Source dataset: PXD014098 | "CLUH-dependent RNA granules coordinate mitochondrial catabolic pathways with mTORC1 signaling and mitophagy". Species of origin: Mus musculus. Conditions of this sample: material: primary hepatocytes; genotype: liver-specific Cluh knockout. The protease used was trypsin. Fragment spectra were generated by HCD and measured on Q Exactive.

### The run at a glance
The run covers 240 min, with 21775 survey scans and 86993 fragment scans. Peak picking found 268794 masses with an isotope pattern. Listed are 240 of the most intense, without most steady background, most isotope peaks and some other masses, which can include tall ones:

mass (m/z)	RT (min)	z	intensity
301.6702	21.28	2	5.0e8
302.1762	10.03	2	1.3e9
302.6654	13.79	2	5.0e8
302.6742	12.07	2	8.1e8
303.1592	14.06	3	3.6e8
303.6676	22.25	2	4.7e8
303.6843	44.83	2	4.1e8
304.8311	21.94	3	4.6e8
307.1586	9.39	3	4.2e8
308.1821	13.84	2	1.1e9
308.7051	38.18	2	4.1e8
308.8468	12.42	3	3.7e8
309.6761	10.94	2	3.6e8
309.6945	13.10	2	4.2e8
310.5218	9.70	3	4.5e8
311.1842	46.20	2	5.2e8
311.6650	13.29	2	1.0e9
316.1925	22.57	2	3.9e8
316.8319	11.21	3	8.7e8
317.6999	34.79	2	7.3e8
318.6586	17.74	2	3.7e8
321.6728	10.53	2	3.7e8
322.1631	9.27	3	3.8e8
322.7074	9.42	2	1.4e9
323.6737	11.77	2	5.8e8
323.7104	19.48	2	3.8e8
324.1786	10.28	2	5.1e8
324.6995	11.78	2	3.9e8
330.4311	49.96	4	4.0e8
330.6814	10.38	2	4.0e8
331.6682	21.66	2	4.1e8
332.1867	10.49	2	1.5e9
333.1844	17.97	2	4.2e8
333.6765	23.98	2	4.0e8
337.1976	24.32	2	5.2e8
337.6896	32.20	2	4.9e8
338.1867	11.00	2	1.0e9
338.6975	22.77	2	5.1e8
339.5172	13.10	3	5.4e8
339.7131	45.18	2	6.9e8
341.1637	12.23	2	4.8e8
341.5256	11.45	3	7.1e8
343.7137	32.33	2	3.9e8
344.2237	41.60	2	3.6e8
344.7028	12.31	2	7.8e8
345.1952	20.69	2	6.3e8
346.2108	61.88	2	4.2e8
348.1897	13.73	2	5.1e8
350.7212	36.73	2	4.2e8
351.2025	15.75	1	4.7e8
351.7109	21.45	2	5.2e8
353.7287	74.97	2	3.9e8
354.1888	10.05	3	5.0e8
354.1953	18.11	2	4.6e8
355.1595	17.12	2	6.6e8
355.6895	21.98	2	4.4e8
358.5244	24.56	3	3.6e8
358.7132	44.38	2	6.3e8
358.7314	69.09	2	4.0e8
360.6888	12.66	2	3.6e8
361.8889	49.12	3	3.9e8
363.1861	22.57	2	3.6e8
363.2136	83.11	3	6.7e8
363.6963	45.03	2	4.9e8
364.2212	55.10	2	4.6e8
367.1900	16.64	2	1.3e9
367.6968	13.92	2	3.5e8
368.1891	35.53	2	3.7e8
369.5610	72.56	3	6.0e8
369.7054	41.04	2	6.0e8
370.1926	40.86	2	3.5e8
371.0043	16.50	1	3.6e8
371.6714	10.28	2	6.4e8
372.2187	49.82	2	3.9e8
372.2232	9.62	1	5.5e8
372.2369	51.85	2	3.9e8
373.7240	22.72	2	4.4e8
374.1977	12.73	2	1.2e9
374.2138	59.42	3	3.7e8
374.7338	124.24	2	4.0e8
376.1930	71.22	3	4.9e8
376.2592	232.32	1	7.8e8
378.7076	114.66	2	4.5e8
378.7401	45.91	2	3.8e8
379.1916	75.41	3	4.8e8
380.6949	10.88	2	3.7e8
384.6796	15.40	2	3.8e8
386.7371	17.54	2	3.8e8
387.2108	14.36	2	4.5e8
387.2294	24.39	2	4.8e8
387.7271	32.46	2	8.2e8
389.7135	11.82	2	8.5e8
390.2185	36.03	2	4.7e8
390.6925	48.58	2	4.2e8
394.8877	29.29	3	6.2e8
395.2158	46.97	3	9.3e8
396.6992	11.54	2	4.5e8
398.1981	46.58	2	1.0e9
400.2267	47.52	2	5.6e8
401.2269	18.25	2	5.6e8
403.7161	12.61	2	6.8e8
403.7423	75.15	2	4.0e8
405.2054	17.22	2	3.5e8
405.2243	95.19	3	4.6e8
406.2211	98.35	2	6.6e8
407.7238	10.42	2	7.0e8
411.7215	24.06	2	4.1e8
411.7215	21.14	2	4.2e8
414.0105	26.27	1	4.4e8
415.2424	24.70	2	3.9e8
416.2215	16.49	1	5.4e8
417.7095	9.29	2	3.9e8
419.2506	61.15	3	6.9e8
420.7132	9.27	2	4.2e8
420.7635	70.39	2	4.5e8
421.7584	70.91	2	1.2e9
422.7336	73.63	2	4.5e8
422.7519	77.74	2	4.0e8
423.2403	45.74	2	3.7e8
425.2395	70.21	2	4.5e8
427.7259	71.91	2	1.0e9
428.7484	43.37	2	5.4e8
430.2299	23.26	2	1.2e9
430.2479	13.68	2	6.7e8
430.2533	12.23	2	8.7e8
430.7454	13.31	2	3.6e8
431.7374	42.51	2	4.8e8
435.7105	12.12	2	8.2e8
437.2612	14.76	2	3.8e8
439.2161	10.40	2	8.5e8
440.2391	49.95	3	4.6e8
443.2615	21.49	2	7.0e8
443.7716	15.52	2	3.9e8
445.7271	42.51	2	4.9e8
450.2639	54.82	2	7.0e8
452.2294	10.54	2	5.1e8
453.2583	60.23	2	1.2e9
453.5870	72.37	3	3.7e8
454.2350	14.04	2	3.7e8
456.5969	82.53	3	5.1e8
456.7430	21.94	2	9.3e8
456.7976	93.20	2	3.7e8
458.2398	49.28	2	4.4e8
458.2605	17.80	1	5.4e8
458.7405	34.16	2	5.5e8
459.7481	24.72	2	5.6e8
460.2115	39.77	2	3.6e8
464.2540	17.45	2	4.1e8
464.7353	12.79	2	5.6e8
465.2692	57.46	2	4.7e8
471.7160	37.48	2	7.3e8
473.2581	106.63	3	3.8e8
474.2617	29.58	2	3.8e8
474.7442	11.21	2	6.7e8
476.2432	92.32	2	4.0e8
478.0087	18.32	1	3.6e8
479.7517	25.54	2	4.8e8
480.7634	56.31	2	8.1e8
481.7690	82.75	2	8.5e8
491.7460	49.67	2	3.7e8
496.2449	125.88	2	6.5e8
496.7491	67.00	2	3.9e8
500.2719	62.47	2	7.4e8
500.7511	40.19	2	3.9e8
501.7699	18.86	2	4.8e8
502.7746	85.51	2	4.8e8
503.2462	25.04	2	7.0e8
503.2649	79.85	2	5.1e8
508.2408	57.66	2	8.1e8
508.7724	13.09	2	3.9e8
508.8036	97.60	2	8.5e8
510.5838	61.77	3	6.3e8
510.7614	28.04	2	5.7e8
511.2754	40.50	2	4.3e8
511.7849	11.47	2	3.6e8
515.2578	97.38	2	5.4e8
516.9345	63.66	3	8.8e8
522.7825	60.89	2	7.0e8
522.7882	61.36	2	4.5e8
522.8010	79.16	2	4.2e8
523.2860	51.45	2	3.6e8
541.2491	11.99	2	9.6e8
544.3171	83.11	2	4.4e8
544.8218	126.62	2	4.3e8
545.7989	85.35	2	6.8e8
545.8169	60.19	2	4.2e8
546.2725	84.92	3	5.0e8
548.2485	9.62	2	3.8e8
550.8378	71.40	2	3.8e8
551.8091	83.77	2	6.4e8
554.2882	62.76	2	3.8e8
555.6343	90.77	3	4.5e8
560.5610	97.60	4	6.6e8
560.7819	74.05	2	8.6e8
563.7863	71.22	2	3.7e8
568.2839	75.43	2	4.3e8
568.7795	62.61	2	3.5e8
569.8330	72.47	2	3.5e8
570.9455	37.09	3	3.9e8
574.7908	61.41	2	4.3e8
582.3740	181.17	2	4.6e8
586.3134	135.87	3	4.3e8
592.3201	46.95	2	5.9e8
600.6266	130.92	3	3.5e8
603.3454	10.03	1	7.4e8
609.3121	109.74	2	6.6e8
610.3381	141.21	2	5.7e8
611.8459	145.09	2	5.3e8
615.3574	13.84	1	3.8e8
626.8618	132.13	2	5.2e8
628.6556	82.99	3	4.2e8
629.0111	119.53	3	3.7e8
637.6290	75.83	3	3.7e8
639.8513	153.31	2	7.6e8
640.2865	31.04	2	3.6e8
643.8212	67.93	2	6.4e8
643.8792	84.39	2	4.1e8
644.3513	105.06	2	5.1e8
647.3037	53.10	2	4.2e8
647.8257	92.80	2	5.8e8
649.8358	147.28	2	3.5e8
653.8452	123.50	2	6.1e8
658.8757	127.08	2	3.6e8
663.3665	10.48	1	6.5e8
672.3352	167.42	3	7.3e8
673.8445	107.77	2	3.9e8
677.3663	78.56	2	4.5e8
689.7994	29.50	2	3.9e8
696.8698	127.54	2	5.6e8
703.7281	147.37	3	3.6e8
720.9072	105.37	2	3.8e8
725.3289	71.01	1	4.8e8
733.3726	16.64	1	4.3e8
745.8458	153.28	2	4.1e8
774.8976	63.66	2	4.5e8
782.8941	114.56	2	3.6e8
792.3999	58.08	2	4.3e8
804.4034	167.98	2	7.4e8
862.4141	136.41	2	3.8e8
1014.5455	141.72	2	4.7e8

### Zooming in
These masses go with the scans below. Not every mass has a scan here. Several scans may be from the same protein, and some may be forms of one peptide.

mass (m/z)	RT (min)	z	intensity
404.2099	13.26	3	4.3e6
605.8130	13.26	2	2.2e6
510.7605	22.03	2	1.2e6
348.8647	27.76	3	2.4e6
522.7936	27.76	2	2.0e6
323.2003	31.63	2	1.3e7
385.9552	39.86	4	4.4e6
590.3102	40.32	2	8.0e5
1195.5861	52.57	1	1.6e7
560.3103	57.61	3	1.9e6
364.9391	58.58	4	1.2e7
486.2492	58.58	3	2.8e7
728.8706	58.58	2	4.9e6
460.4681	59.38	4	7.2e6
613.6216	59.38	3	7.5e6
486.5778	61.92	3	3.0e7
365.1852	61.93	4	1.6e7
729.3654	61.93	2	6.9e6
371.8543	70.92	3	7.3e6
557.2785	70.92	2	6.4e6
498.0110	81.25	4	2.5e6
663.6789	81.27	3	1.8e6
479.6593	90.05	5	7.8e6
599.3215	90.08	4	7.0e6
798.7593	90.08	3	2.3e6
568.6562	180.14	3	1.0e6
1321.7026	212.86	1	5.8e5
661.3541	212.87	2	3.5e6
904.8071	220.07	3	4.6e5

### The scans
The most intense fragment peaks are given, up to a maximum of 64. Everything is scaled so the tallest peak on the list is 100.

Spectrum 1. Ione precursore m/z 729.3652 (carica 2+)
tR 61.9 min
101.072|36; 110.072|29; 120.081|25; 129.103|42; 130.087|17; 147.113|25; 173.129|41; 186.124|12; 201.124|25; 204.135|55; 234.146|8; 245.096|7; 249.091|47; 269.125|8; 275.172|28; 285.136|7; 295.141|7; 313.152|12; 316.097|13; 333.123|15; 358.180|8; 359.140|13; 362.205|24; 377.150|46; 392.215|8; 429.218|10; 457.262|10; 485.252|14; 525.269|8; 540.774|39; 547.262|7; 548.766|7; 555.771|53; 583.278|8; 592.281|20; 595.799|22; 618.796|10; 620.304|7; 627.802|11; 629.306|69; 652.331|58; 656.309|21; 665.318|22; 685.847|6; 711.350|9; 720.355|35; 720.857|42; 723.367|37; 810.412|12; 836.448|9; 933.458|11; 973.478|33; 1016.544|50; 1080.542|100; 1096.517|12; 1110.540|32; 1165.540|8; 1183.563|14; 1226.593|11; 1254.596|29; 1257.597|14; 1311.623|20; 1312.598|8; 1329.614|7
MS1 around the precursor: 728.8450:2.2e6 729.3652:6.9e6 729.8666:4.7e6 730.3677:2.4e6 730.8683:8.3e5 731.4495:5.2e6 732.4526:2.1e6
Ions assigned: y_1 (147.113) | y_2 (204.135) | y_3 (275.172) | y_4 (362.205) | y_5 (525.269) | y_7 (810.412) | y_8 (973.478) | y_9 (1110.540) | y_9^2 (555.771) | y_10 (1257.597) | y_10^2 (629.306) | y_11^2 (685.847) | b_2 (201.124) | b_4 (485.252) | b_7 (933.458) | b_8 (1096.517) | b_8^2 (548.766) | b_9 (1183.563) | b_9^2 (592.281) | b_10 (1254.596) | b_10^2 (627.802) | b_11 (1311.623) | b_11^2 (656.309) | y_1-18 (129.103) | y_1-17 (130.087) | y_2-18 (186.124) | y_9-17^2 (547.262) | y_10-18^2 (620.304) | b_9-18 (1165.540) | b_9-18^2 (583.278) | b_10-18^2 (618.796) | a_2 (173.129) | a_10 (1226.593) | precursor-18^2 (720.355) | precursor-17^2 (720.857) | int FH (285.136) | immonium H (110.072) | immonium F (120.081)
Candidates:
1. SLFHYRQ[Deamidated]YSAGK (confidence 0.99)

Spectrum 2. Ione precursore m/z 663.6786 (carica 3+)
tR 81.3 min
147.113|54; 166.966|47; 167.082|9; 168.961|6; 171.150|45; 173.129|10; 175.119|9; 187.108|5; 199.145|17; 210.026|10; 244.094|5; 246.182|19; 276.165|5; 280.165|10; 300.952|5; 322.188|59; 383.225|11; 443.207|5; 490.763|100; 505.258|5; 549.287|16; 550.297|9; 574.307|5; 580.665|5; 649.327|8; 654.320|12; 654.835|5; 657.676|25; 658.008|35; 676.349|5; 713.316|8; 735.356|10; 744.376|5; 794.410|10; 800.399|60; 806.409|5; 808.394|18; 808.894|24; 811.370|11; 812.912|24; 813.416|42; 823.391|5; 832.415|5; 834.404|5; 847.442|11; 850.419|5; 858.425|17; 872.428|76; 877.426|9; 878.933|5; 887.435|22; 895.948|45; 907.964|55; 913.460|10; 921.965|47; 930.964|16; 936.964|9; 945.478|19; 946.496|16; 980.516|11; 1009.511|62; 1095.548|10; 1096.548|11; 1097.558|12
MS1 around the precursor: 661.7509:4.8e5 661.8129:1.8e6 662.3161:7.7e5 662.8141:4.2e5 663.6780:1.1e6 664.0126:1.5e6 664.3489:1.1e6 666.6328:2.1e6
Ions assigned: y_1 (147.113) | y_2 (246.182) | y_8 (980.516) | y_8^2 (490.763) | y_9 (1095.548) | y_14^2 (895.948) | y_15^2 (945.478) | b_2 (199.145) | b_8 (1009.511) | b_8^2 (505.258) | b_9 (1096.548) | b_13^2 (808.394) | b_14^2 (872.428) | b_15^2 (921.965) | y_14-17^2 (887.435) | y_15-17^2 (936.964) | b_12-17^2 (735.356) | b_15-17^2 (913.460) | a_2 (171.150) | precursor-18^3 (657.676) | precursor-17^3 (658.008) | b_13^2 13C (808.894) | b_9 13C (1097.558)
Candidates:
1. VVYRQFTDSSFREQVK (confidence 0.99)

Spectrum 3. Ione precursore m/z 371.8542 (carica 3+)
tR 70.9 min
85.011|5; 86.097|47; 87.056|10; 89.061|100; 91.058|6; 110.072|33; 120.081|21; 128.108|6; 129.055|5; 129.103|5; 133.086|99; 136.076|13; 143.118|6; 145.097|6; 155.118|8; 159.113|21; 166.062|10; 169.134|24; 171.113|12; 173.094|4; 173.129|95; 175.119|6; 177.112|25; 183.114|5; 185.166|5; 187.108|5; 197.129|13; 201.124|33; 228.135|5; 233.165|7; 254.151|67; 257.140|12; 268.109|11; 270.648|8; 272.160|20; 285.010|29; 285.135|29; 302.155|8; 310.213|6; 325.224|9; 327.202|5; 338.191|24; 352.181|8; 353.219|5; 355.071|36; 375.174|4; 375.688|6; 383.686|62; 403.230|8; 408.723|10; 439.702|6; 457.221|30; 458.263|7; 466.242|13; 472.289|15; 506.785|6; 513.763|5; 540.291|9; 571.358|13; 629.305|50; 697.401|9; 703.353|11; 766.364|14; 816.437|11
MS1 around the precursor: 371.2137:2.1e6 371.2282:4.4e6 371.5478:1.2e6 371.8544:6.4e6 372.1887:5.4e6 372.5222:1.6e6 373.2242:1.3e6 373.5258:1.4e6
Relative to scan 1, this peptide measures about 344.18 Da lighter. Shared peaks include that scan's b_2. Shifted by that mass, divided by the ion's charge: scan 1's y_7 to 466.242 (y_3 here), y_8 to 629.305 (y_4 here), y_9 to 766.364 (y_5 here), y_9^2 to 383.686 (y_5^2 here), y_10^2 to 457.221 (y_6^2 here).
Ions assigned: y_3 (466.242) | y_4 (629.305) | y_5 (766.364) | y_5^2 (383.686) | y_6^2 (457.221) | y_7^2 (513.763) | b_2 (201.124) | y_5-17^2 (375.174) | b_2-18 (183.114) | a_2 (173.129) | immonium L/I (86.097) | immonium H (110.072) | immonium F (120.081) | immonium Y (136.076)
Candidates:
1. SLFHYRQY (confidence 0.99)

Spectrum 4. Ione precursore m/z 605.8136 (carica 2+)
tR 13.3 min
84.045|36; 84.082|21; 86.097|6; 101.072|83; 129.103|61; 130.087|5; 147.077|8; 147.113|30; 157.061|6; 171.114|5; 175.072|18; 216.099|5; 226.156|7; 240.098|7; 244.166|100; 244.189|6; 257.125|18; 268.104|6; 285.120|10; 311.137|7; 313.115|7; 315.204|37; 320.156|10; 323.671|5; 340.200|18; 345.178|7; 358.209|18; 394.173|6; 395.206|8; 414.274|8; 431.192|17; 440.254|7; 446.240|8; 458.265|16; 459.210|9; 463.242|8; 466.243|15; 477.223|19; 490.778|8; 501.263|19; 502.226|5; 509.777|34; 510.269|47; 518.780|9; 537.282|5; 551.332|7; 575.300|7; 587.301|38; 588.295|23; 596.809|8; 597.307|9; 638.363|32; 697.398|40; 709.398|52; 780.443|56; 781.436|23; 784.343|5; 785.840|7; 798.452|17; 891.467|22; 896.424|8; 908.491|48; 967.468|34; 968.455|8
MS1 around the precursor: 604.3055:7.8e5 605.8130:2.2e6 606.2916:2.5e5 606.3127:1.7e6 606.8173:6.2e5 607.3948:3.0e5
Ions assigned: y_1 (147.113) | y_2 (244.166) | y_3 (315.204) | y_4 (414.274) | y_5 (551.332) | y_6 (638.363) | y_7 (709.398) | y_8 (780.443) | y_9 (908.491) | y_10^2 (518.780) | b_2 (175.072) | b_4 (431.192) | b_5 (502.226) | b_9 (896.424) | b_10 (967.468) | y_1-18 (129.103) | y_1-17 (130.087) | y_2-18 (226.156) | y_9-17 (891.467) | y_9-17^2 (446.240) | y_10-18^2 (509.777) | y_10-17^2 (510.269) | b_2-18 (157.061) | b_3-18 (285.120) | a_2 (147.077) | precursor-18^2 (596.809) | int VA (171.114) | int SQ (216.099) | int QQ (257.125) | int ASHV (395.206) | immonium Q-17 (84.045) | immonium K-17 (84.082) | immonium Q (101.072) | precursor-18^2 13C (597.307)
Candidates:
1. SSQQAASHVAPK (confidence 0.99)

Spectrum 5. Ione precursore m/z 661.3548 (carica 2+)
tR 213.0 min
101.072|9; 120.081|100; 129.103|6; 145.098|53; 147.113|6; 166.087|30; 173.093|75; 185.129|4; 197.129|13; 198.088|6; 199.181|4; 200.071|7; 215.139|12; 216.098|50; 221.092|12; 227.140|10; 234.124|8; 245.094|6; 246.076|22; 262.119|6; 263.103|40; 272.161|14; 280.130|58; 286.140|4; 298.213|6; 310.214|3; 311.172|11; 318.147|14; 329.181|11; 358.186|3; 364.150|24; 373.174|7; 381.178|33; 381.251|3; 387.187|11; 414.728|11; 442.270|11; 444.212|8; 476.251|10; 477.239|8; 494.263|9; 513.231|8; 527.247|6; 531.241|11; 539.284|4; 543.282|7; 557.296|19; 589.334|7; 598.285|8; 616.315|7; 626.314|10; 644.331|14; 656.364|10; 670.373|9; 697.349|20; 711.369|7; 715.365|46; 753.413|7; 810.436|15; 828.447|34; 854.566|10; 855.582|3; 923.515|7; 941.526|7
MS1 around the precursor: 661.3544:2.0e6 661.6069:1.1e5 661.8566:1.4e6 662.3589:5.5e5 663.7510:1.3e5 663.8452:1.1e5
Ions assigned: y_1 (166.087) | y_2 (280.130) | y_3 (381.178) | y_4 (494.263) | b_2 (173.093) | b_3 (272.161) | b_4 (387.187) | b_6 (531.241) | b_7 (644.331) | b_8 (715.365) | b_9 (828.447) | b_10 (941.526) | y_2-18 (262.119) | y_2-17 (263.103) | y_3-17 (364.150) | y_4-18 (476.251) | y_4-17 (477.239) | y_5-18 (589.334) | b_6-18 (513.231) | b_7-18 (626.314) | b_8-18 (697.349) | b_9-18 (810.436) | b_10-18 (923.515) | a_2 (145.098) | int IA (185.129) | int LT-18 (197.129) | int TN-18 (198.088) | int LT (215.139) | int TN (216.098) | int AVD (286.140) | int IAL (298.213) | int LTN-18 (311.172) | int LTN (329.181) | int AVDS (373.174) | int LLTN (442.270) | immonium F (120.081)
Candidates:
1. TAVDSGIALLTNF (confidence 0.99)

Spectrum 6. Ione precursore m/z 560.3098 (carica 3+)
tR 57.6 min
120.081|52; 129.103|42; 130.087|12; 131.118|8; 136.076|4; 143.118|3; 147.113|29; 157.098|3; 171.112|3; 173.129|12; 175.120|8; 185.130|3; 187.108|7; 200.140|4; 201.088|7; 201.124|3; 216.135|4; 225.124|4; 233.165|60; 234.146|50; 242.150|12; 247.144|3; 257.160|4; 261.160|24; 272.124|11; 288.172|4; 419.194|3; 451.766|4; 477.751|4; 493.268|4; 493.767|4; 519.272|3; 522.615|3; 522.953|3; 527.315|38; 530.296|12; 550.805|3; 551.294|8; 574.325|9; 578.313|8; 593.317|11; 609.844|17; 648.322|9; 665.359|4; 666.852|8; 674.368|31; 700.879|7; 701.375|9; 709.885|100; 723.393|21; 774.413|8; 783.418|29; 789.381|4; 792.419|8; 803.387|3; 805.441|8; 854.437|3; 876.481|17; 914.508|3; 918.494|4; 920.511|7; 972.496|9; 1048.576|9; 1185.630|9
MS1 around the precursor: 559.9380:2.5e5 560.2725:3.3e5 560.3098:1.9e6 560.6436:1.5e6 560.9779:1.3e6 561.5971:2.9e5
Ions assigned: y_1 (147.113) | y_2 (234.146) | y_7 (792.419) | y_8 (920.511) | y_9 (1048.576) | y_10^2 (574.325) | y_11^2 (609.844) | y_12^2 (674.368) | y_13^2 (709.885) | y_14^2 (783.418) | y_14^3 (522.615) | b_2 (261.160) | b_13^2 (723.393) | y_1-18 (129.103) | y_1-17 (130.087) | y_2-18 (216.135) | y_7-18 (774.413) | y_12-18^2 (665.359) | y_13-18^2 (700.879) | y_13-17^2 (701.375) | a_2 (233.165) | int AV-28 (143.118) | int AV (171.112) | int TV-28 (173.129) | int AE (201.088) | int TV (201.124) | int QK (257.160) | int AEA (272.124) | int FAEA (419.194) | immonium F (120.081) | y_14^3 13C (522.953)
Candidates:
1. LFAEAVQKSRTVDSK (confidence 0.99)

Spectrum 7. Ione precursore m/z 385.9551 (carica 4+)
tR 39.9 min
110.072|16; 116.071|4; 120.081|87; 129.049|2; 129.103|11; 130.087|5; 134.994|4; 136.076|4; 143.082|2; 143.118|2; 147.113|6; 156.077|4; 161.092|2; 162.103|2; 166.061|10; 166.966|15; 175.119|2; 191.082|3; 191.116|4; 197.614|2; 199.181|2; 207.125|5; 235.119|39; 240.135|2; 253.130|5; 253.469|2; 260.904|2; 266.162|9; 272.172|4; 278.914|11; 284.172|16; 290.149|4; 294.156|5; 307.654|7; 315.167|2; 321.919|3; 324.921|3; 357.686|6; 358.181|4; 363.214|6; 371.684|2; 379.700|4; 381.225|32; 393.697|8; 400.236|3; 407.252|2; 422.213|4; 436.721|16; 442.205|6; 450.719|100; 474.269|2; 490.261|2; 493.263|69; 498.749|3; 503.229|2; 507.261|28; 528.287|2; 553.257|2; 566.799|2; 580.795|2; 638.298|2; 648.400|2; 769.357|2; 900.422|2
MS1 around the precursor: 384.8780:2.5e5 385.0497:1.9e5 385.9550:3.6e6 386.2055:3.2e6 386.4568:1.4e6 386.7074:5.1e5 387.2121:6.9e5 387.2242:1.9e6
Ions assigned: y_1 (147.113) | y_2 (284.172) | y_3 (381.225) | y_3^2 (191.116) | b_5^2 (307.654) | b_6^2 (358.181) | b_7^2 (393.697) | b_8 (900.422) | b_8^2 (450.719) | b_9^2 (507.261) | b_10^2 (580.795) | y_1-18 (129.103) | y_1-17 (130.087) | y_2-18 (266.162) | y_3-18 (363.214) | b_7-17 (769.357) | b_8-17^2 (442.205) | b_9-17^2 (498.749) | int PH-28 (207.125) | int PH (235.119) | immonium H (110.072) | immonium F (120.081)
Candidates:
1. GERRDTANLFPHK (confidence 0.99)

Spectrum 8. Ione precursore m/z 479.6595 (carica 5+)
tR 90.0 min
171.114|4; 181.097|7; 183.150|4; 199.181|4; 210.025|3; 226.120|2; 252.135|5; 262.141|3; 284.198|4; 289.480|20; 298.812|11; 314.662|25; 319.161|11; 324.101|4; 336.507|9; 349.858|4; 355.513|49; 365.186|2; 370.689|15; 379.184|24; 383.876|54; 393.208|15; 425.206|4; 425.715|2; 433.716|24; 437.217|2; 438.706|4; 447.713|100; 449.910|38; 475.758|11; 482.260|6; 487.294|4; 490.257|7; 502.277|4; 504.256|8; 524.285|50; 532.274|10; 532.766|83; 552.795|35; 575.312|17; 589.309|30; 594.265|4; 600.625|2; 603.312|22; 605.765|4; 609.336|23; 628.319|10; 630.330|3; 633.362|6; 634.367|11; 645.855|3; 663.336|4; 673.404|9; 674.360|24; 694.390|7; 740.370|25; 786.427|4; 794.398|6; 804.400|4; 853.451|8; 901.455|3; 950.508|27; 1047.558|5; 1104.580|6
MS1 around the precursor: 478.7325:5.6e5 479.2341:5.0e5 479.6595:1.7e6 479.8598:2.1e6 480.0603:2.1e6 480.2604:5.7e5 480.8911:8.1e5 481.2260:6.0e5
Ions assigned: y_2 (262.141) | y_3 (319.161) | y_5 (532.274) | y_6 (603.312) | y_7 (740.370) | y_7^2 (370.689) | y_8 (853.451) | y_9 (950.508) | y_9^2 (475.758) | y_10 (1047.558) | y_10^2 (524.285) | y_10^3 (349.858) | y_11 (1104.580) | y_11^2 (552.795) | y_12^2 (609.336) | y_14^2 (694.390) | b_5 (628.319) | b_5^2 (314.662) | b_6^2 (379.184) | b_7^2 (447.713) | b_7^3 (298.812) | b_8^2 (504.256) | b_8^3 (336.507) | b_9^2 (532.766) | b_9^3 (355.513) | b_10^2 (589.309) | b_10^3 (393.208) | b_11^2 (645.855) | b_12^2 (674.360) | b_12^3 (449.910) | b_13^3 (482.260) | b_7-18^2 (438.706) | int LG (171.114) | int GPP (252.135) | int LGI (284.198) | int EHLG (437.217)
Candidates:
1. RRAEDEHLGILGPPIHANVGDK (confidence 0.99)

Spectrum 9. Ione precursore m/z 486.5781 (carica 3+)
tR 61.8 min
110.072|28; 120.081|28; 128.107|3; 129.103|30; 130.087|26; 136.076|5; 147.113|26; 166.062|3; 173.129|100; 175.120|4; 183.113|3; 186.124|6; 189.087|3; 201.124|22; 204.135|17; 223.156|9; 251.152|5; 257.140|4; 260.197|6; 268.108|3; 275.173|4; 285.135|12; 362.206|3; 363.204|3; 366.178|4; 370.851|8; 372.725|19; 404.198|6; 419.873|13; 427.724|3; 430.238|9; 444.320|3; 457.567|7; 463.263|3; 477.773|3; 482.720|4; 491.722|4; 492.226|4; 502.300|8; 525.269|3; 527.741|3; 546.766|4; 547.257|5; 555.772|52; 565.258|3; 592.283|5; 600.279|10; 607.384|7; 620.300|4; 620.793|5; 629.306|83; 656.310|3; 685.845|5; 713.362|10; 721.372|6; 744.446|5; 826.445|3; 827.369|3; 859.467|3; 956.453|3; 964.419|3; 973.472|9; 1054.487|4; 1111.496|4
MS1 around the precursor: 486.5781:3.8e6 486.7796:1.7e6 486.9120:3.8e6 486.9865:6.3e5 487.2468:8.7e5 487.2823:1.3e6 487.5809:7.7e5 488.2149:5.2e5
Same neutral mass as scan 1, in a different charge state and at about the same time. Recurring here: scan 1's y_2, y_3, y_4, y_5, y_8, y_9^2, y_10^2 and y_11^2.
Ions assigned: y_1 (147.113) | y_2 (204.135) | y_3 (275.173) | y_4 (362.206) | y_5 (525.269) | y_8 (973.472) | y_9^2 (555.772) | y_9^3 (370.851) | y_10^2 (629.306) | y_10^3 (419.873) | y_11^2 (685.845) | y_11^3 (457.567) | b_2 (201.124) | b_9^2 (592.283) | b_11^2 (656.310) | y_1-18 (129.103) | y_1-17 (130.087) | y_2-18 (186.124) | y_8-17 (956.453) | y_9-18^2 (546.766) | y_9-17^2 (547.257) | y_10-18^2 (620.300) | y_10-17^2 (620.793) | b_2-18 (183.113) | a_2 (173.129) | int FH-28 (257.140) | int FH (285.135) | immonium H (110.072) | immonium F (120.081) | immonium Y (136.076)
Candidates:
1. SLFHYRQ[Deamidated]YSAGK (confidence 0.95)

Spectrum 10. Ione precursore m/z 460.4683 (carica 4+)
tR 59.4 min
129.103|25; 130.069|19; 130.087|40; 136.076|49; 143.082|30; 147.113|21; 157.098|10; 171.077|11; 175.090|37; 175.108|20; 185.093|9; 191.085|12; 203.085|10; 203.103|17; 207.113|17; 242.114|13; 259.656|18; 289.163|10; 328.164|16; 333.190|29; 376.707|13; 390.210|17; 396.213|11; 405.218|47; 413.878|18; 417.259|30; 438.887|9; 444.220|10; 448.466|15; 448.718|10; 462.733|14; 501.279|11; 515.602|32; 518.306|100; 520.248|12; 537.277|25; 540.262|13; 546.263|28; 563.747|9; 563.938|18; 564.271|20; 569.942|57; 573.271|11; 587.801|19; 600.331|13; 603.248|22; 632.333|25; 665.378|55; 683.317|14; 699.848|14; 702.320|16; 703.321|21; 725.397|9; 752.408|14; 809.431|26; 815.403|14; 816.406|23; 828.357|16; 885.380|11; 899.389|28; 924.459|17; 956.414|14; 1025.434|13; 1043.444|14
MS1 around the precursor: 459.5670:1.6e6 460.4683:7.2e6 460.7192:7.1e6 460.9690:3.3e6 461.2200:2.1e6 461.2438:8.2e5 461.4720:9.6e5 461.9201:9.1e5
Ions assigned: y_1 (147.113) | y_3 (417.259) | y_4 (518.306) | y_4^2 (259.656) | y_5 (665.378) | y_5^2 (333.190) | y_6 (752.408) | y_6^2 (376.707) | y_7 (809.431) | y_7^2 (405.218) | y_8 (924.459) | y_8^2 (462.733) | y_13^3 (546.263) | y_14^3 (569.942) | b_2 (203.085) | y_1-18 (129.103) | y_1-17 (130.087) | y_4-17 (501.279) | y_7-18^2 (396.213) | a_2 (175.090) | immonium Y (136.076)
Candidates:
1. MAYREYTDGSFTNRK (confidence 0.99)

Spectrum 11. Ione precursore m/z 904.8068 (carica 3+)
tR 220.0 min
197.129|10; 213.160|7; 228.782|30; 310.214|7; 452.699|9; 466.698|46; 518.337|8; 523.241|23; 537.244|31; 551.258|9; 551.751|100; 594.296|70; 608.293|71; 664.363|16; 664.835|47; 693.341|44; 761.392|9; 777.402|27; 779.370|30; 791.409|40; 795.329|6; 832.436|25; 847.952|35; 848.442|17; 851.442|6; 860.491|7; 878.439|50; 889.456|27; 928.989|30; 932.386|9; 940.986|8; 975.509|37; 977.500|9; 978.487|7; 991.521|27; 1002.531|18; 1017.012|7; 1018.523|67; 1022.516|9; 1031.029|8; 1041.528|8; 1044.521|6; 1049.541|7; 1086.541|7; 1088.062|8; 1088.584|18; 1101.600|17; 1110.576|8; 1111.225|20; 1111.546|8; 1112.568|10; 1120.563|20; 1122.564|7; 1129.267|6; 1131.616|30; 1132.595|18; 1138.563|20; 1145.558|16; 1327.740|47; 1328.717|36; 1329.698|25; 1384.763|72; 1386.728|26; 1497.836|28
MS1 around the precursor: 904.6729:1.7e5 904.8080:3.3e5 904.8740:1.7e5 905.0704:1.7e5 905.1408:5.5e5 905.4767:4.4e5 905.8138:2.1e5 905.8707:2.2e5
Ions assigned: y_8 (832.436) | y_9 (1018.523) | y_10 (1131.616) | y_12 (1327.740) | y_12^2 (664.363) | y_13 (1384.763) | y_14 (1497.836) | y_20^2 (1088.584) | b_5 (537.244) | b_7 (795.329) | b_8 (932.386) | b_8^2 (466.698) | b_9^2 (523.241) | b_10^2 (551.751) | b_11^2 (608.293) | b_12^2 (664.835) | b_13^2 (693.341) | b_15^2 (791.409) | b_16^2 (847.952) | b_17^2 (940.986) | b_21-17^2 (1110.576) | int PV (197.129) | int VI (213.160) | int PVI (310.214)
Candidates:
1. [Gln->pyro-Glu]-QRGPDEEHLGILGPVIWAEVGDTIK (confidence 0.99)

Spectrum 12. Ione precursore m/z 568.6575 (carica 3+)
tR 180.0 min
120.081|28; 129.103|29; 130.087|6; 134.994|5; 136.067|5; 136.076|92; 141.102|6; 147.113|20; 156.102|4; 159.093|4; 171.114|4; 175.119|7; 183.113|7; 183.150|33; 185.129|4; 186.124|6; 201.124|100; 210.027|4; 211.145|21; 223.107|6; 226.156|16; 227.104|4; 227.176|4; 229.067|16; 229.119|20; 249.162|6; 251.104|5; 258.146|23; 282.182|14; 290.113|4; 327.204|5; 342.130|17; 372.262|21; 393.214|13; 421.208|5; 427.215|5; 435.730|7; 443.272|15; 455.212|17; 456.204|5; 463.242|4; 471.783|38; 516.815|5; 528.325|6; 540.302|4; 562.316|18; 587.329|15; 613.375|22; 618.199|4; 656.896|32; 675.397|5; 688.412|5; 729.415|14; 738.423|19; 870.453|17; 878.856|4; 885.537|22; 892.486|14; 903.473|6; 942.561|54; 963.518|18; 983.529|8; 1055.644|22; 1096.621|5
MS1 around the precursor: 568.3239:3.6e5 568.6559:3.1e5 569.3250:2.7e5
Ions assigned: y_1 (147.113) | y_3 (463.242) | y_4 (562.316) | y_5 (675.397) | y_7 (885.537) | y_7^2 (443.272) | y_8 (942.561) | y_8^2 (471.783) | y_9 (1055.644) | y_9^2 (528.325) | y_11^2 (613.375) | y_12^2 (656.896) | y_13^2 (738.423) | b_2 (229.119) | y_1-18 (129.103) | y_1-17 (130.087) | y_13-18^2 (729.415) | a_2 (201.124) | int GL (171.114) | int PL-28 (183.150) | int PL (211.145) | int YS-28 (223.107) | int LI (227.176) | int YS (251.104) | int SGL (258.146) | int LYSG (421.208) | immonium Y (136.076)
Candidates:
1. DLYSGLIGPLIVC[Carbamidomethyl]RK (confidence 0.99)

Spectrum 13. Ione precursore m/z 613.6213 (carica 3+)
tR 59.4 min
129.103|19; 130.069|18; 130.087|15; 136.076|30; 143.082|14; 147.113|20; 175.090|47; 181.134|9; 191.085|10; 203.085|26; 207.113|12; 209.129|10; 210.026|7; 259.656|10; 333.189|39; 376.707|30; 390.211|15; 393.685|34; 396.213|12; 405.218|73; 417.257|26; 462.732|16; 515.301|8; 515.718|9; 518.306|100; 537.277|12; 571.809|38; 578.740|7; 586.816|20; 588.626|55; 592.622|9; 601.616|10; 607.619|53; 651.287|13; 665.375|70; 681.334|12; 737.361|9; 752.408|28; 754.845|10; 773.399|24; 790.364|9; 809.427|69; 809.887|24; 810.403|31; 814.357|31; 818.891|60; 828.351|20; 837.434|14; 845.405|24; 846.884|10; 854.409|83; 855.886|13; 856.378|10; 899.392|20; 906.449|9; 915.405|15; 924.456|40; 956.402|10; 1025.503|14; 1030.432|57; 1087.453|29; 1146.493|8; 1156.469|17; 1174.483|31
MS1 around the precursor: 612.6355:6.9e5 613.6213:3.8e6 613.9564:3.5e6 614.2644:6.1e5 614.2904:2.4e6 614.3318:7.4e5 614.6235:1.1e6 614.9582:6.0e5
The same neutral mass as scan 10, in a different charge state and at about the same time. Shared peaks include that scan's y_5, y_5^2, y_6, y_6^2, y_7, y_7^2, y_8 and y_8^2.
Ions assigned: y_1 (147.113) | y_3 (417.257) | y_4 (518.306) | y_4^2 (259.656) | y_5 (665.375) | y_5^2 (333.189) | y_6 (752.408) | y_6^2 (376.707) | y_7 (809.427) | y_7^2 (405.218) | y_8 (924.456) | y_8^2 (462.732) | y_9 (1025.503) | y_12^2 (737.361) | y_13^2 (818.891) | y_14^2 (854.409) | b_2 (203.085) | b_5 (651.287) | b_6 (814.357) | b_7 (915.405) | b_8 (1030.432) | b_8^2 (515.718) | b_9 (1087.453) | b_10 (1174.483) | b_14^2 (846.884) | y_1-18 (129.103) | y_1-17 (130.087) | y_7-18^2 (396.213) | y_8-18 (906.449) | y_13-18^2 (809.887) | y_14-18^2 (845.405) | b_10-18 (1156.469) | b_10-18^2 (578.740) | a_2 (175.090) | a_10 (1146.493) | precursor-18^3 (607.619) | immonium Y (136.076)
Candidates:
1. MAYREYTDGSFTNRK (confidence 0.99)

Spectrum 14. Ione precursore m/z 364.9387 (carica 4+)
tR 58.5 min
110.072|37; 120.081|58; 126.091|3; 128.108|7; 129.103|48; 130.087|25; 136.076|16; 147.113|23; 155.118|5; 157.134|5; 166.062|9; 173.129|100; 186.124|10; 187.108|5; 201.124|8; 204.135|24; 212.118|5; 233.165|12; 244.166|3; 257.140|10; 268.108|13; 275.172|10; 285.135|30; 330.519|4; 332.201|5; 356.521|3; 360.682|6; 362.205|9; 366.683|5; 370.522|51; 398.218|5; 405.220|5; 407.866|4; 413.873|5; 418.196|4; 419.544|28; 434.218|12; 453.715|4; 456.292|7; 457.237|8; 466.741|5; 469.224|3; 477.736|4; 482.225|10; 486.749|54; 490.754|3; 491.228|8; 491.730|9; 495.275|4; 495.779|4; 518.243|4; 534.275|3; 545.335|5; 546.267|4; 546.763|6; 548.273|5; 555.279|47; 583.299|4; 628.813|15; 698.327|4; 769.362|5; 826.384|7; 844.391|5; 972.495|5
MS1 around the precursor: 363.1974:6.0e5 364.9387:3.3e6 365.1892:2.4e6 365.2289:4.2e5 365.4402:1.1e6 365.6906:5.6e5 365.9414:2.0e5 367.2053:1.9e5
Compared with scan 9, the neutral mass is about 0.99 Da lighter. Recurring here: that scan's b_2, y_1, y_2, y_3 and y_4. Shifted by that mass, divided by the ion's charge: scan 9's y_8 to 972.495, y_9^2 to 555.279, y_9^3 to 370.522, y_10^2 to 628.813, y_10^3 to 419.544.
Ions assigned: y_1 (147.113) | y_2 (204.135) | y_3 (275.172) | y_4 (362.205) | y_7^2 (405.220) | y_8 (972.495) | y_8^2 (486.749) | y_9^2 (555.279) | y_9^3 (370.522) | y_10^2 (628.813) | y_10^3 (419.544) | y_11^3 (457.237) | b_2 (201.124) | b_7^2 (466.741) | b_8^2 (548.273) | y_1-18 (129.103) | y_1-17 (130.087) | y_2-18 (186.124) | y_2-17 (187.108) | y_9-17^2 (546.763) | a_2 (173.129) | precursor-17^4 (360.682) | int FH-28 (257.140) | int FH (285.135) | int LFH (398.218) | immonium H (110.072) | immonium F (120.081) | immonium Y (136.076)
Candidates:
1. SLFHYRQYSAGK (confidence 0.99)

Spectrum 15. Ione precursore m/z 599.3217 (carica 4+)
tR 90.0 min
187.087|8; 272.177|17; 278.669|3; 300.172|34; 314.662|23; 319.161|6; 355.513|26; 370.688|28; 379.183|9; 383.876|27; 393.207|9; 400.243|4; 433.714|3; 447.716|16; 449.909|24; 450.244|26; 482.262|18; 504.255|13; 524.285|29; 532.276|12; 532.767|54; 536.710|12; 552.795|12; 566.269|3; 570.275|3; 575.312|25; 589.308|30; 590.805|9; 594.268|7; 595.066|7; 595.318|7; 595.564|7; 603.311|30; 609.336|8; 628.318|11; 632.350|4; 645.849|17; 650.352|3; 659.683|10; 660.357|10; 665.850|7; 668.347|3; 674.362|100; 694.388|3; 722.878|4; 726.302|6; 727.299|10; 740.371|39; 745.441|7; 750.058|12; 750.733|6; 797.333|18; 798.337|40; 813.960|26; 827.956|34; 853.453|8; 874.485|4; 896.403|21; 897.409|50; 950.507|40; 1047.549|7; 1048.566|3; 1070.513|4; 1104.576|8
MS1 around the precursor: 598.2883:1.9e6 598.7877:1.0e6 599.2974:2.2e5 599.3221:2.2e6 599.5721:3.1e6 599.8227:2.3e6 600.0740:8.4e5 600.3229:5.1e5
The same neutral mass as scan 8, in a different charge state and at about the same time. Recurring here: that scan's y_8, y_9, y_10, y_10^2, y_11, y_11^2, y_12^2 and y_14^2.
Ions assigned: y_3 (319.161) | y_5 (532.276) | y_6 (603.311) | y_7 (740.371) | y_7^2 (370.688) | y_8 (853.453) | y_9 (950.507) | y_10 (1047.549) | y_10^2 (524.285) | y_11 (1104.576) | y_11^2 (552.795) | y_12^2 (609.336) | y_14^2 (694.388) | b_5 (628.318) | b_5^2 (314.662) | b_6^2 (379.183) | b_7^2 (447.716) | b_8^2 (504.255) | b_9^2 (532.767) | b_9^3 (355.513) | b_10^2 (589.308) | b_10^3 (393.207) | b_11^2 (645.849) | b_12^2 (674.362) | b_12^3 (449.909) | b_13^3 (482.262) | b_15^2 (827.956) | b_18^3 (659.683) | b_21^3 (750.058) | b_12-17^2 (665.850) | precursor-17^4 (595.066) | int PIHANV (632.350) | b_12^3 13C (450.244) | precursor-17^4 13C (595.318) | precursor-17^4 13C2 (595.564)
Candidates:
1. RRAEDEHLGILGPPIHANVGDK (confidence 0.99)

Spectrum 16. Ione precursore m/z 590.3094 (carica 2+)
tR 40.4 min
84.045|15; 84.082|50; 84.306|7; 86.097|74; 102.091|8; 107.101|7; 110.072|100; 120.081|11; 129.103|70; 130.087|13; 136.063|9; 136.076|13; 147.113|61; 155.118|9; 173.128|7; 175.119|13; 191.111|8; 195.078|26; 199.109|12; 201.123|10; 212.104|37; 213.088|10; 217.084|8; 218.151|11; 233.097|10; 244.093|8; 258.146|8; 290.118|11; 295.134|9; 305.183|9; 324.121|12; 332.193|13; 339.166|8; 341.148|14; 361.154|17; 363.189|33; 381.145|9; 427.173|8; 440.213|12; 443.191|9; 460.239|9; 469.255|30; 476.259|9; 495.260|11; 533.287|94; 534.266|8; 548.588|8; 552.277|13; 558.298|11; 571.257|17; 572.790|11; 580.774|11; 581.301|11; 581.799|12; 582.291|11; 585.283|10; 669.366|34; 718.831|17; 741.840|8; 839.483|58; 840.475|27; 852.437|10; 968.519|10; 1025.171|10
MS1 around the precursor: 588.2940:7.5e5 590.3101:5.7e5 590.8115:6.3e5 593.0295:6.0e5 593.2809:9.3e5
Ions assigned: y_1 (147.113) | y_2 (218.151) | y_3 (332.193) | y_4 (469.255) | y_6 (669.366) | y_8 (839.483) | y_9 (968.519) | y_10^2 (533.287) | b_2 (212.104) | b_3 (341.148) | y_1-18 (129.103) | y_1-17 (130.087) | y_2-17 (201.123) | b_2-17 (195.078) | b_3-17 (324.121) | b_4-17 (381.145) | precursor-18^2 (581.301) | precursor-17^2 (581.799) | int GLS (258.146) | immonium E-18 (84.045) | immonium K-17 (84.082) | immonium L/I (86.097) | immonium H (110.072)
Candidates:
1. NPEGLSLHNAK (confidence 0.99)

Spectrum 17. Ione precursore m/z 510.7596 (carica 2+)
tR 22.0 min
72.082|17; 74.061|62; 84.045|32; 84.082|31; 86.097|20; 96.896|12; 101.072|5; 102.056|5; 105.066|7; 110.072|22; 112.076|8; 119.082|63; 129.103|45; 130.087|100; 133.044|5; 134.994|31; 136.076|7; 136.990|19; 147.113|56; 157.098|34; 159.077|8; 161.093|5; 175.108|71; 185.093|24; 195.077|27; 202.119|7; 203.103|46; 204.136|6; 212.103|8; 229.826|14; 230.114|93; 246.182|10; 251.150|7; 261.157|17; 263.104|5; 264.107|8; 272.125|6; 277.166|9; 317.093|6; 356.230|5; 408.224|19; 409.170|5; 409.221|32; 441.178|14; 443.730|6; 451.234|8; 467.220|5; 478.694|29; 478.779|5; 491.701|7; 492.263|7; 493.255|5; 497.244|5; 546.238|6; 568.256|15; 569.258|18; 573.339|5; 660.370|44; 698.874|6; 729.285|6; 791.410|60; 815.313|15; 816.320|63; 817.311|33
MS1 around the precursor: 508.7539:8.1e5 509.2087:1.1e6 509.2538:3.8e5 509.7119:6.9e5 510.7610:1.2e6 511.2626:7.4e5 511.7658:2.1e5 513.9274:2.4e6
Ions assigned: y_1 (147.113) | y_2 (246.182) | y_5 (573.339) | y_6 (660.370) | y_7 (791.410) | b_2 (230.114) | y_1-18 (129.103) | y_1-17 (130.087) | y_3-18 (356.230) | y_8-18^2 (451.234) | b_2-18 (212.103) | a_1 (74.061) | a_2 (202.119) | immonium V (72.082) | immonium Q-17 (84.045) | immonium K-17 (84.082) | immonium Q (101.072)
Candidates:
1. TQMSAQQVK (confidence 0.99)

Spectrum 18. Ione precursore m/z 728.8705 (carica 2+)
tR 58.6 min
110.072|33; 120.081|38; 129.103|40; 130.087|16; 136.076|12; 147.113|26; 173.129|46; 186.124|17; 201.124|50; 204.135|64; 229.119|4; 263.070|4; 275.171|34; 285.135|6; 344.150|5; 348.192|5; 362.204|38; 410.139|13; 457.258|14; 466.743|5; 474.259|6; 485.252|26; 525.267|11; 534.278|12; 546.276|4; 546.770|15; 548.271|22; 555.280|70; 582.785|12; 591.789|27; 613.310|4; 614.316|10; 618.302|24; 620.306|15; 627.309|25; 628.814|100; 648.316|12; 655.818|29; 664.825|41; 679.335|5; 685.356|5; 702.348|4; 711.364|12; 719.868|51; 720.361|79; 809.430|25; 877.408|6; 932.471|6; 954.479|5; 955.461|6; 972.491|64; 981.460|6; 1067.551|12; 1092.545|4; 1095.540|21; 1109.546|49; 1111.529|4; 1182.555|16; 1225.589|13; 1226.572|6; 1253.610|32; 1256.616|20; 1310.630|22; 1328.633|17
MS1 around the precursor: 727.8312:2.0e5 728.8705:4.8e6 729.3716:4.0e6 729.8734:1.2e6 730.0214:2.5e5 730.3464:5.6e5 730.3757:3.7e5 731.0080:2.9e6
Same neutral mass as scan 14, at another charge and at about the same time. Recurring here: scan 14's b_8^2, y_1, y_2, y_3, y_4, y_8, y_9^2 and y_10^2.
Ions assigned: y_1 (147.113) | y_2 (204.135) | y_3 (275.171) | y_4 (362.204) | y_5 (525.267) | y_7 (809.430) | y_8 (972.491) | y_9 (1109.546) | y_9^2 (555.280) | y_10 (1256.616) | y_10^2 (628.814) | y_11^2 (685.356) | b_2 (201.124) | b_3 (348.192) | b_4 (485.252) | b_5 (648.316) | b_7 (932.471) | b_7^2 (466.743) | b_8 (1095.540) | b_8^2 (548.271) | b_9^2 (591.789) | b_10 (1253.610) | b_10^2 (627.309) | b_11 (1310.630) | b_11^2 (655.818) | y_1-18 (129.103) | y_1-17 (130.087) | y_2-18 (186.124) | y_8-18 (954.479) | y_8-17 (955.461) | y_9-18^2 (546.276) | y_9-17^2 (546.770) | y_10-17^2 (620.306) | b_9-18^2 (582.785) | b_10-18^2 (618.302) | a_2 (173.129) | a_4 (457.258) | a_8 (1067.551) | precursor-18^2 (719.868) | precursor-17^2 (720.361) | int FH (285.135) | immonium H (110.072) | immonium F (120.081) | immonium Y (136.076)
Candidates:
1. SLFHYRQYSAGK (confidence 0.99)

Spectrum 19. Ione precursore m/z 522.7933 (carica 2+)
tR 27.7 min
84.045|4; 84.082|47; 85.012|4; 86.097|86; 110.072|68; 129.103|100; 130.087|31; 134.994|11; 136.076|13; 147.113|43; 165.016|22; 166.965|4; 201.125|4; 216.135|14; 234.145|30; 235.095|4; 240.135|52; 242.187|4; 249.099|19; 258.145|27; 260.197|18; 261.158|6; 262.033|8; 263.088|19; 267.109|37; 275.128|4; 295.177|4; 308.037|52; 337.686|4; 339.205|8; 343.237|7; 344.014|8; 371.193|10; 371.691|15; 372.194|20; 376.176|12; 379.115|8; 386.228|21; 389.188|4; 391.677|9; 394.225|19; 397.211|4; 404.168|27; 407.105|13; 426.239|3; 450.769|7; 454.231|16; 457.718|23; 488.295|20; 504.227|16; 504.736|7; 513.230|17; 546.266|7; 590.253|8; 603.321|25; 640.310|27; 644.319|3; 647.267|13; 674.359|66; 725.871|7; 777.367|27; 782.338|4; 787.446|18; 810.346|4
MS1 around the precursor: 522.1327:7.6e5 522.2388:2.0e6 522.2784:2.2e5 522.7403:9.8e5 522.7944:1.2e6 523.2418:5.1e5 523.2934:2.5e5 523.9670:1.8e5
Ions assigned: y_1 (147.113) | y_4 (488.295) | y_5 (603.321) | y_6 (674.359) | y_6^2 (337.686) | y_7 (787.446) | y_7^2 (394.225) | y_8^2 (450.769) | b_3 (258.145) | y_1-18 (129.103) | y_1-17 (130.087) | b_3-18 (240.135) | immonium Q-17 (84.045) | immonium K-17 (84.082) | immonium L/I (86.097)
Candidates:
1. GSLLADGRQK (confidence 0.99)

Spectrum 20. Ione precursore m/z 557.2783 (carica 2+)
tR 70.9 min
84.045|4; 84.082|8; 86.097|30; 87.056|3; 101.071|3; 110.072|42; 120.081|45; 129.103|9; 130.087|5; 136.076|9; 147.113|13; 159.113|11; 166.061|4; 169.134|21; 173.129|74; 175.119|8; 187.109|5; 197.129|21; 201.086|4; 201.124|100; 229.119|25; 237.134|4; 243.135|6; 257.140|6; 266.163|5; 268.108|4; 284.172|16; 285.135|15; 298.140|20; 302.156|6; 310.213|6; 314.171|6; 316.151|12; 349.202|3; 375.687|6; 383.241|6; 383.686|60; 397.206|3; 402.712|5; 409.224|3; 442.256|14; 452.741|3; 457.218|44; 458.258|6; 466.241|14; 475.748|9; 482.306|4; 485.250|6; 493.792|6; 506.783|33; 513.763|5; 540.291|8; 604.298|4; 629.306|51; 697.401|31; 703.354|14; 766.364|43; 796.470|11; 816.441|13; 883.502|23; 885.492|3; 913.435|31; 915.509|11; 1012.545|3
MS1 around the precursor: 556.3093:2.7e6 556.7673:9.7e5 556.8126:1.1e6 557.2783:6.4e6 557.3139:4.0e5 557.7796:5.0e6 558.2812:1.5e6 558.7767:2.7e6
Same neutral mass as scan 3, at another charge and at about the same time. Recurring here: scan 3's b_2, y_3, y_4, y_5, y_5^2, y_6^2 and y_7^2.
Ions assigned: y_3 (466.241) | y_4 (629.306) | y_5 (766.364) | y_5^2 (383.686) | y_6 (913.435) | y_6^2 (457.218) | y_7^2 (513.763) | b_2 (201.124) | b_4 (485.250) | b_6^2 (402.712) | a_2 (173.129) | int FH-28 (257.140) | int FH (285.135) | int FHYR (604.298) | immonium Q-17 (84.045) | immonium L/I (86.097) | immonium Q (101.071) | immonium H (110.072) | immonium F (120.081) | immonium Y (136.076)
Candidates:
1. SLFHYRQY (confidence 0.99)

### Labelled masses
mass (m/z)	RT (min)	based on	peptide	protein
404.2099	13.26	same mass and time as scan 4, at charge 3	SSQQAASHVAPK	Cp
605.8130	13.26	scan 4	SSQQAASHVAPK	Cp
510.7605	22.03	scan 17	TQMSAQQVK	Zhx3
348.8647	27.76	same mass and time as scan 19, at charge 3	GSLLADGRQK	Cp
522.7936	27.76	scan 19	GSLLADGRQK	Cp
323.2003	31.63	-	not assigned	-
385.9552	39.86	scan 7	GERRDTANLFPHK	Cp
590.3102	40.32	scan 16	NPEGLSLHNAK	Zhx3
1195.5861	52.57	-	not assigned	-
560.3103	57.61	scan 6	LFAEAVQKSRTVDSK	Cps1
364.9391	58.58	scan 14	SLFHYRQYSAGK	Cps1
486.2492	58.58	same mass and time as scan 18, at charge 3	SLFHYRQYSAGK	Cps1
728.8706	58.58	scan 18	SLFHYRQYSAGK	Cps1
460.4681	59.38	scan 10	MAYREYTDGSFTNRK	Cp
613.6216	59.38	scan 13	MAYREYTDGSFTNRK	Cp
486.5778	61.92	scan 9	SLFHYRQ[Deamidated]YSAGK	Cps1
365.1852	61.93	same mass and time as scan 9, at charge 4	SLFHYRQ[Deamidated]YSAGK	Cps1
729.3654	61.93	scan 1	SLFHYRQ[Deamidated]YSAGK	Cps1
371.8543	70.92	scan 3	SLFHYRQY	Cps1
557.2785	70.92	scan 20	SLFHYRQY	Cps1
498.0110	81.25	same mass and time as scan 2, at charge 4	VVYRQFTDSSFREQVK	Cp
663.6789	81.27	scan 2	VVYRQFTDSSFREQVK	Cp
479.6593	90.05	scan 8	RRAEDEHLGILGPPIHANVGDK	Cp
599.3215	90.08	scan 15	RRAEDEHLGILGPPIHANVGDK	Cp
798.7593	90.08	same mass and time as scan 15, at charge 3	RRAEDEHLGILGPPIHANVGDK	Cp
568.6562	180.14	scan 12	DLYSGLIGPLIVC[Carbamidomethyl]RK	Cp
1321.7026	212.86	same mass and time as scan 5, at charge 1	TAVDSGIALLTNF	Cps1
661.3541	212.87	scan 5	TAVDSGIALLTNF	Cps1
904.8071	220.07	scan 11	[Gln->pyro-Glu]-QRGPDEEHLGILGPVIWAEVGDTIK	Cp

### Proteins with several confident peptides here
- Scans 1, 3, 5, 6, 9, 14, 18 and 20: 4 peptides of Carbamoyl-phosphate synthase [ammonia], mitochondrial (Cps1, Q8C196). These scans cover residues 1455-1467 and 1472-1498 of its 1500 residues.
- Scans 2, 4, 7, 8, 10, 11, 12, 13, 15 and 19: 8 peptides of Ceruloplasmin (Cp, Q61147). These scans cover residues 422-461, 496-507, 558-567, 664-676, 777-814 and 883-897 of its 1061 residues.
- Scans 16 and 17: 2 peptides of Zinc fingers and homeoboxes protein 3 (Zhx3, Q8C0Q2). These scans cover residues 120-130 and 867-875 of its 951 residues.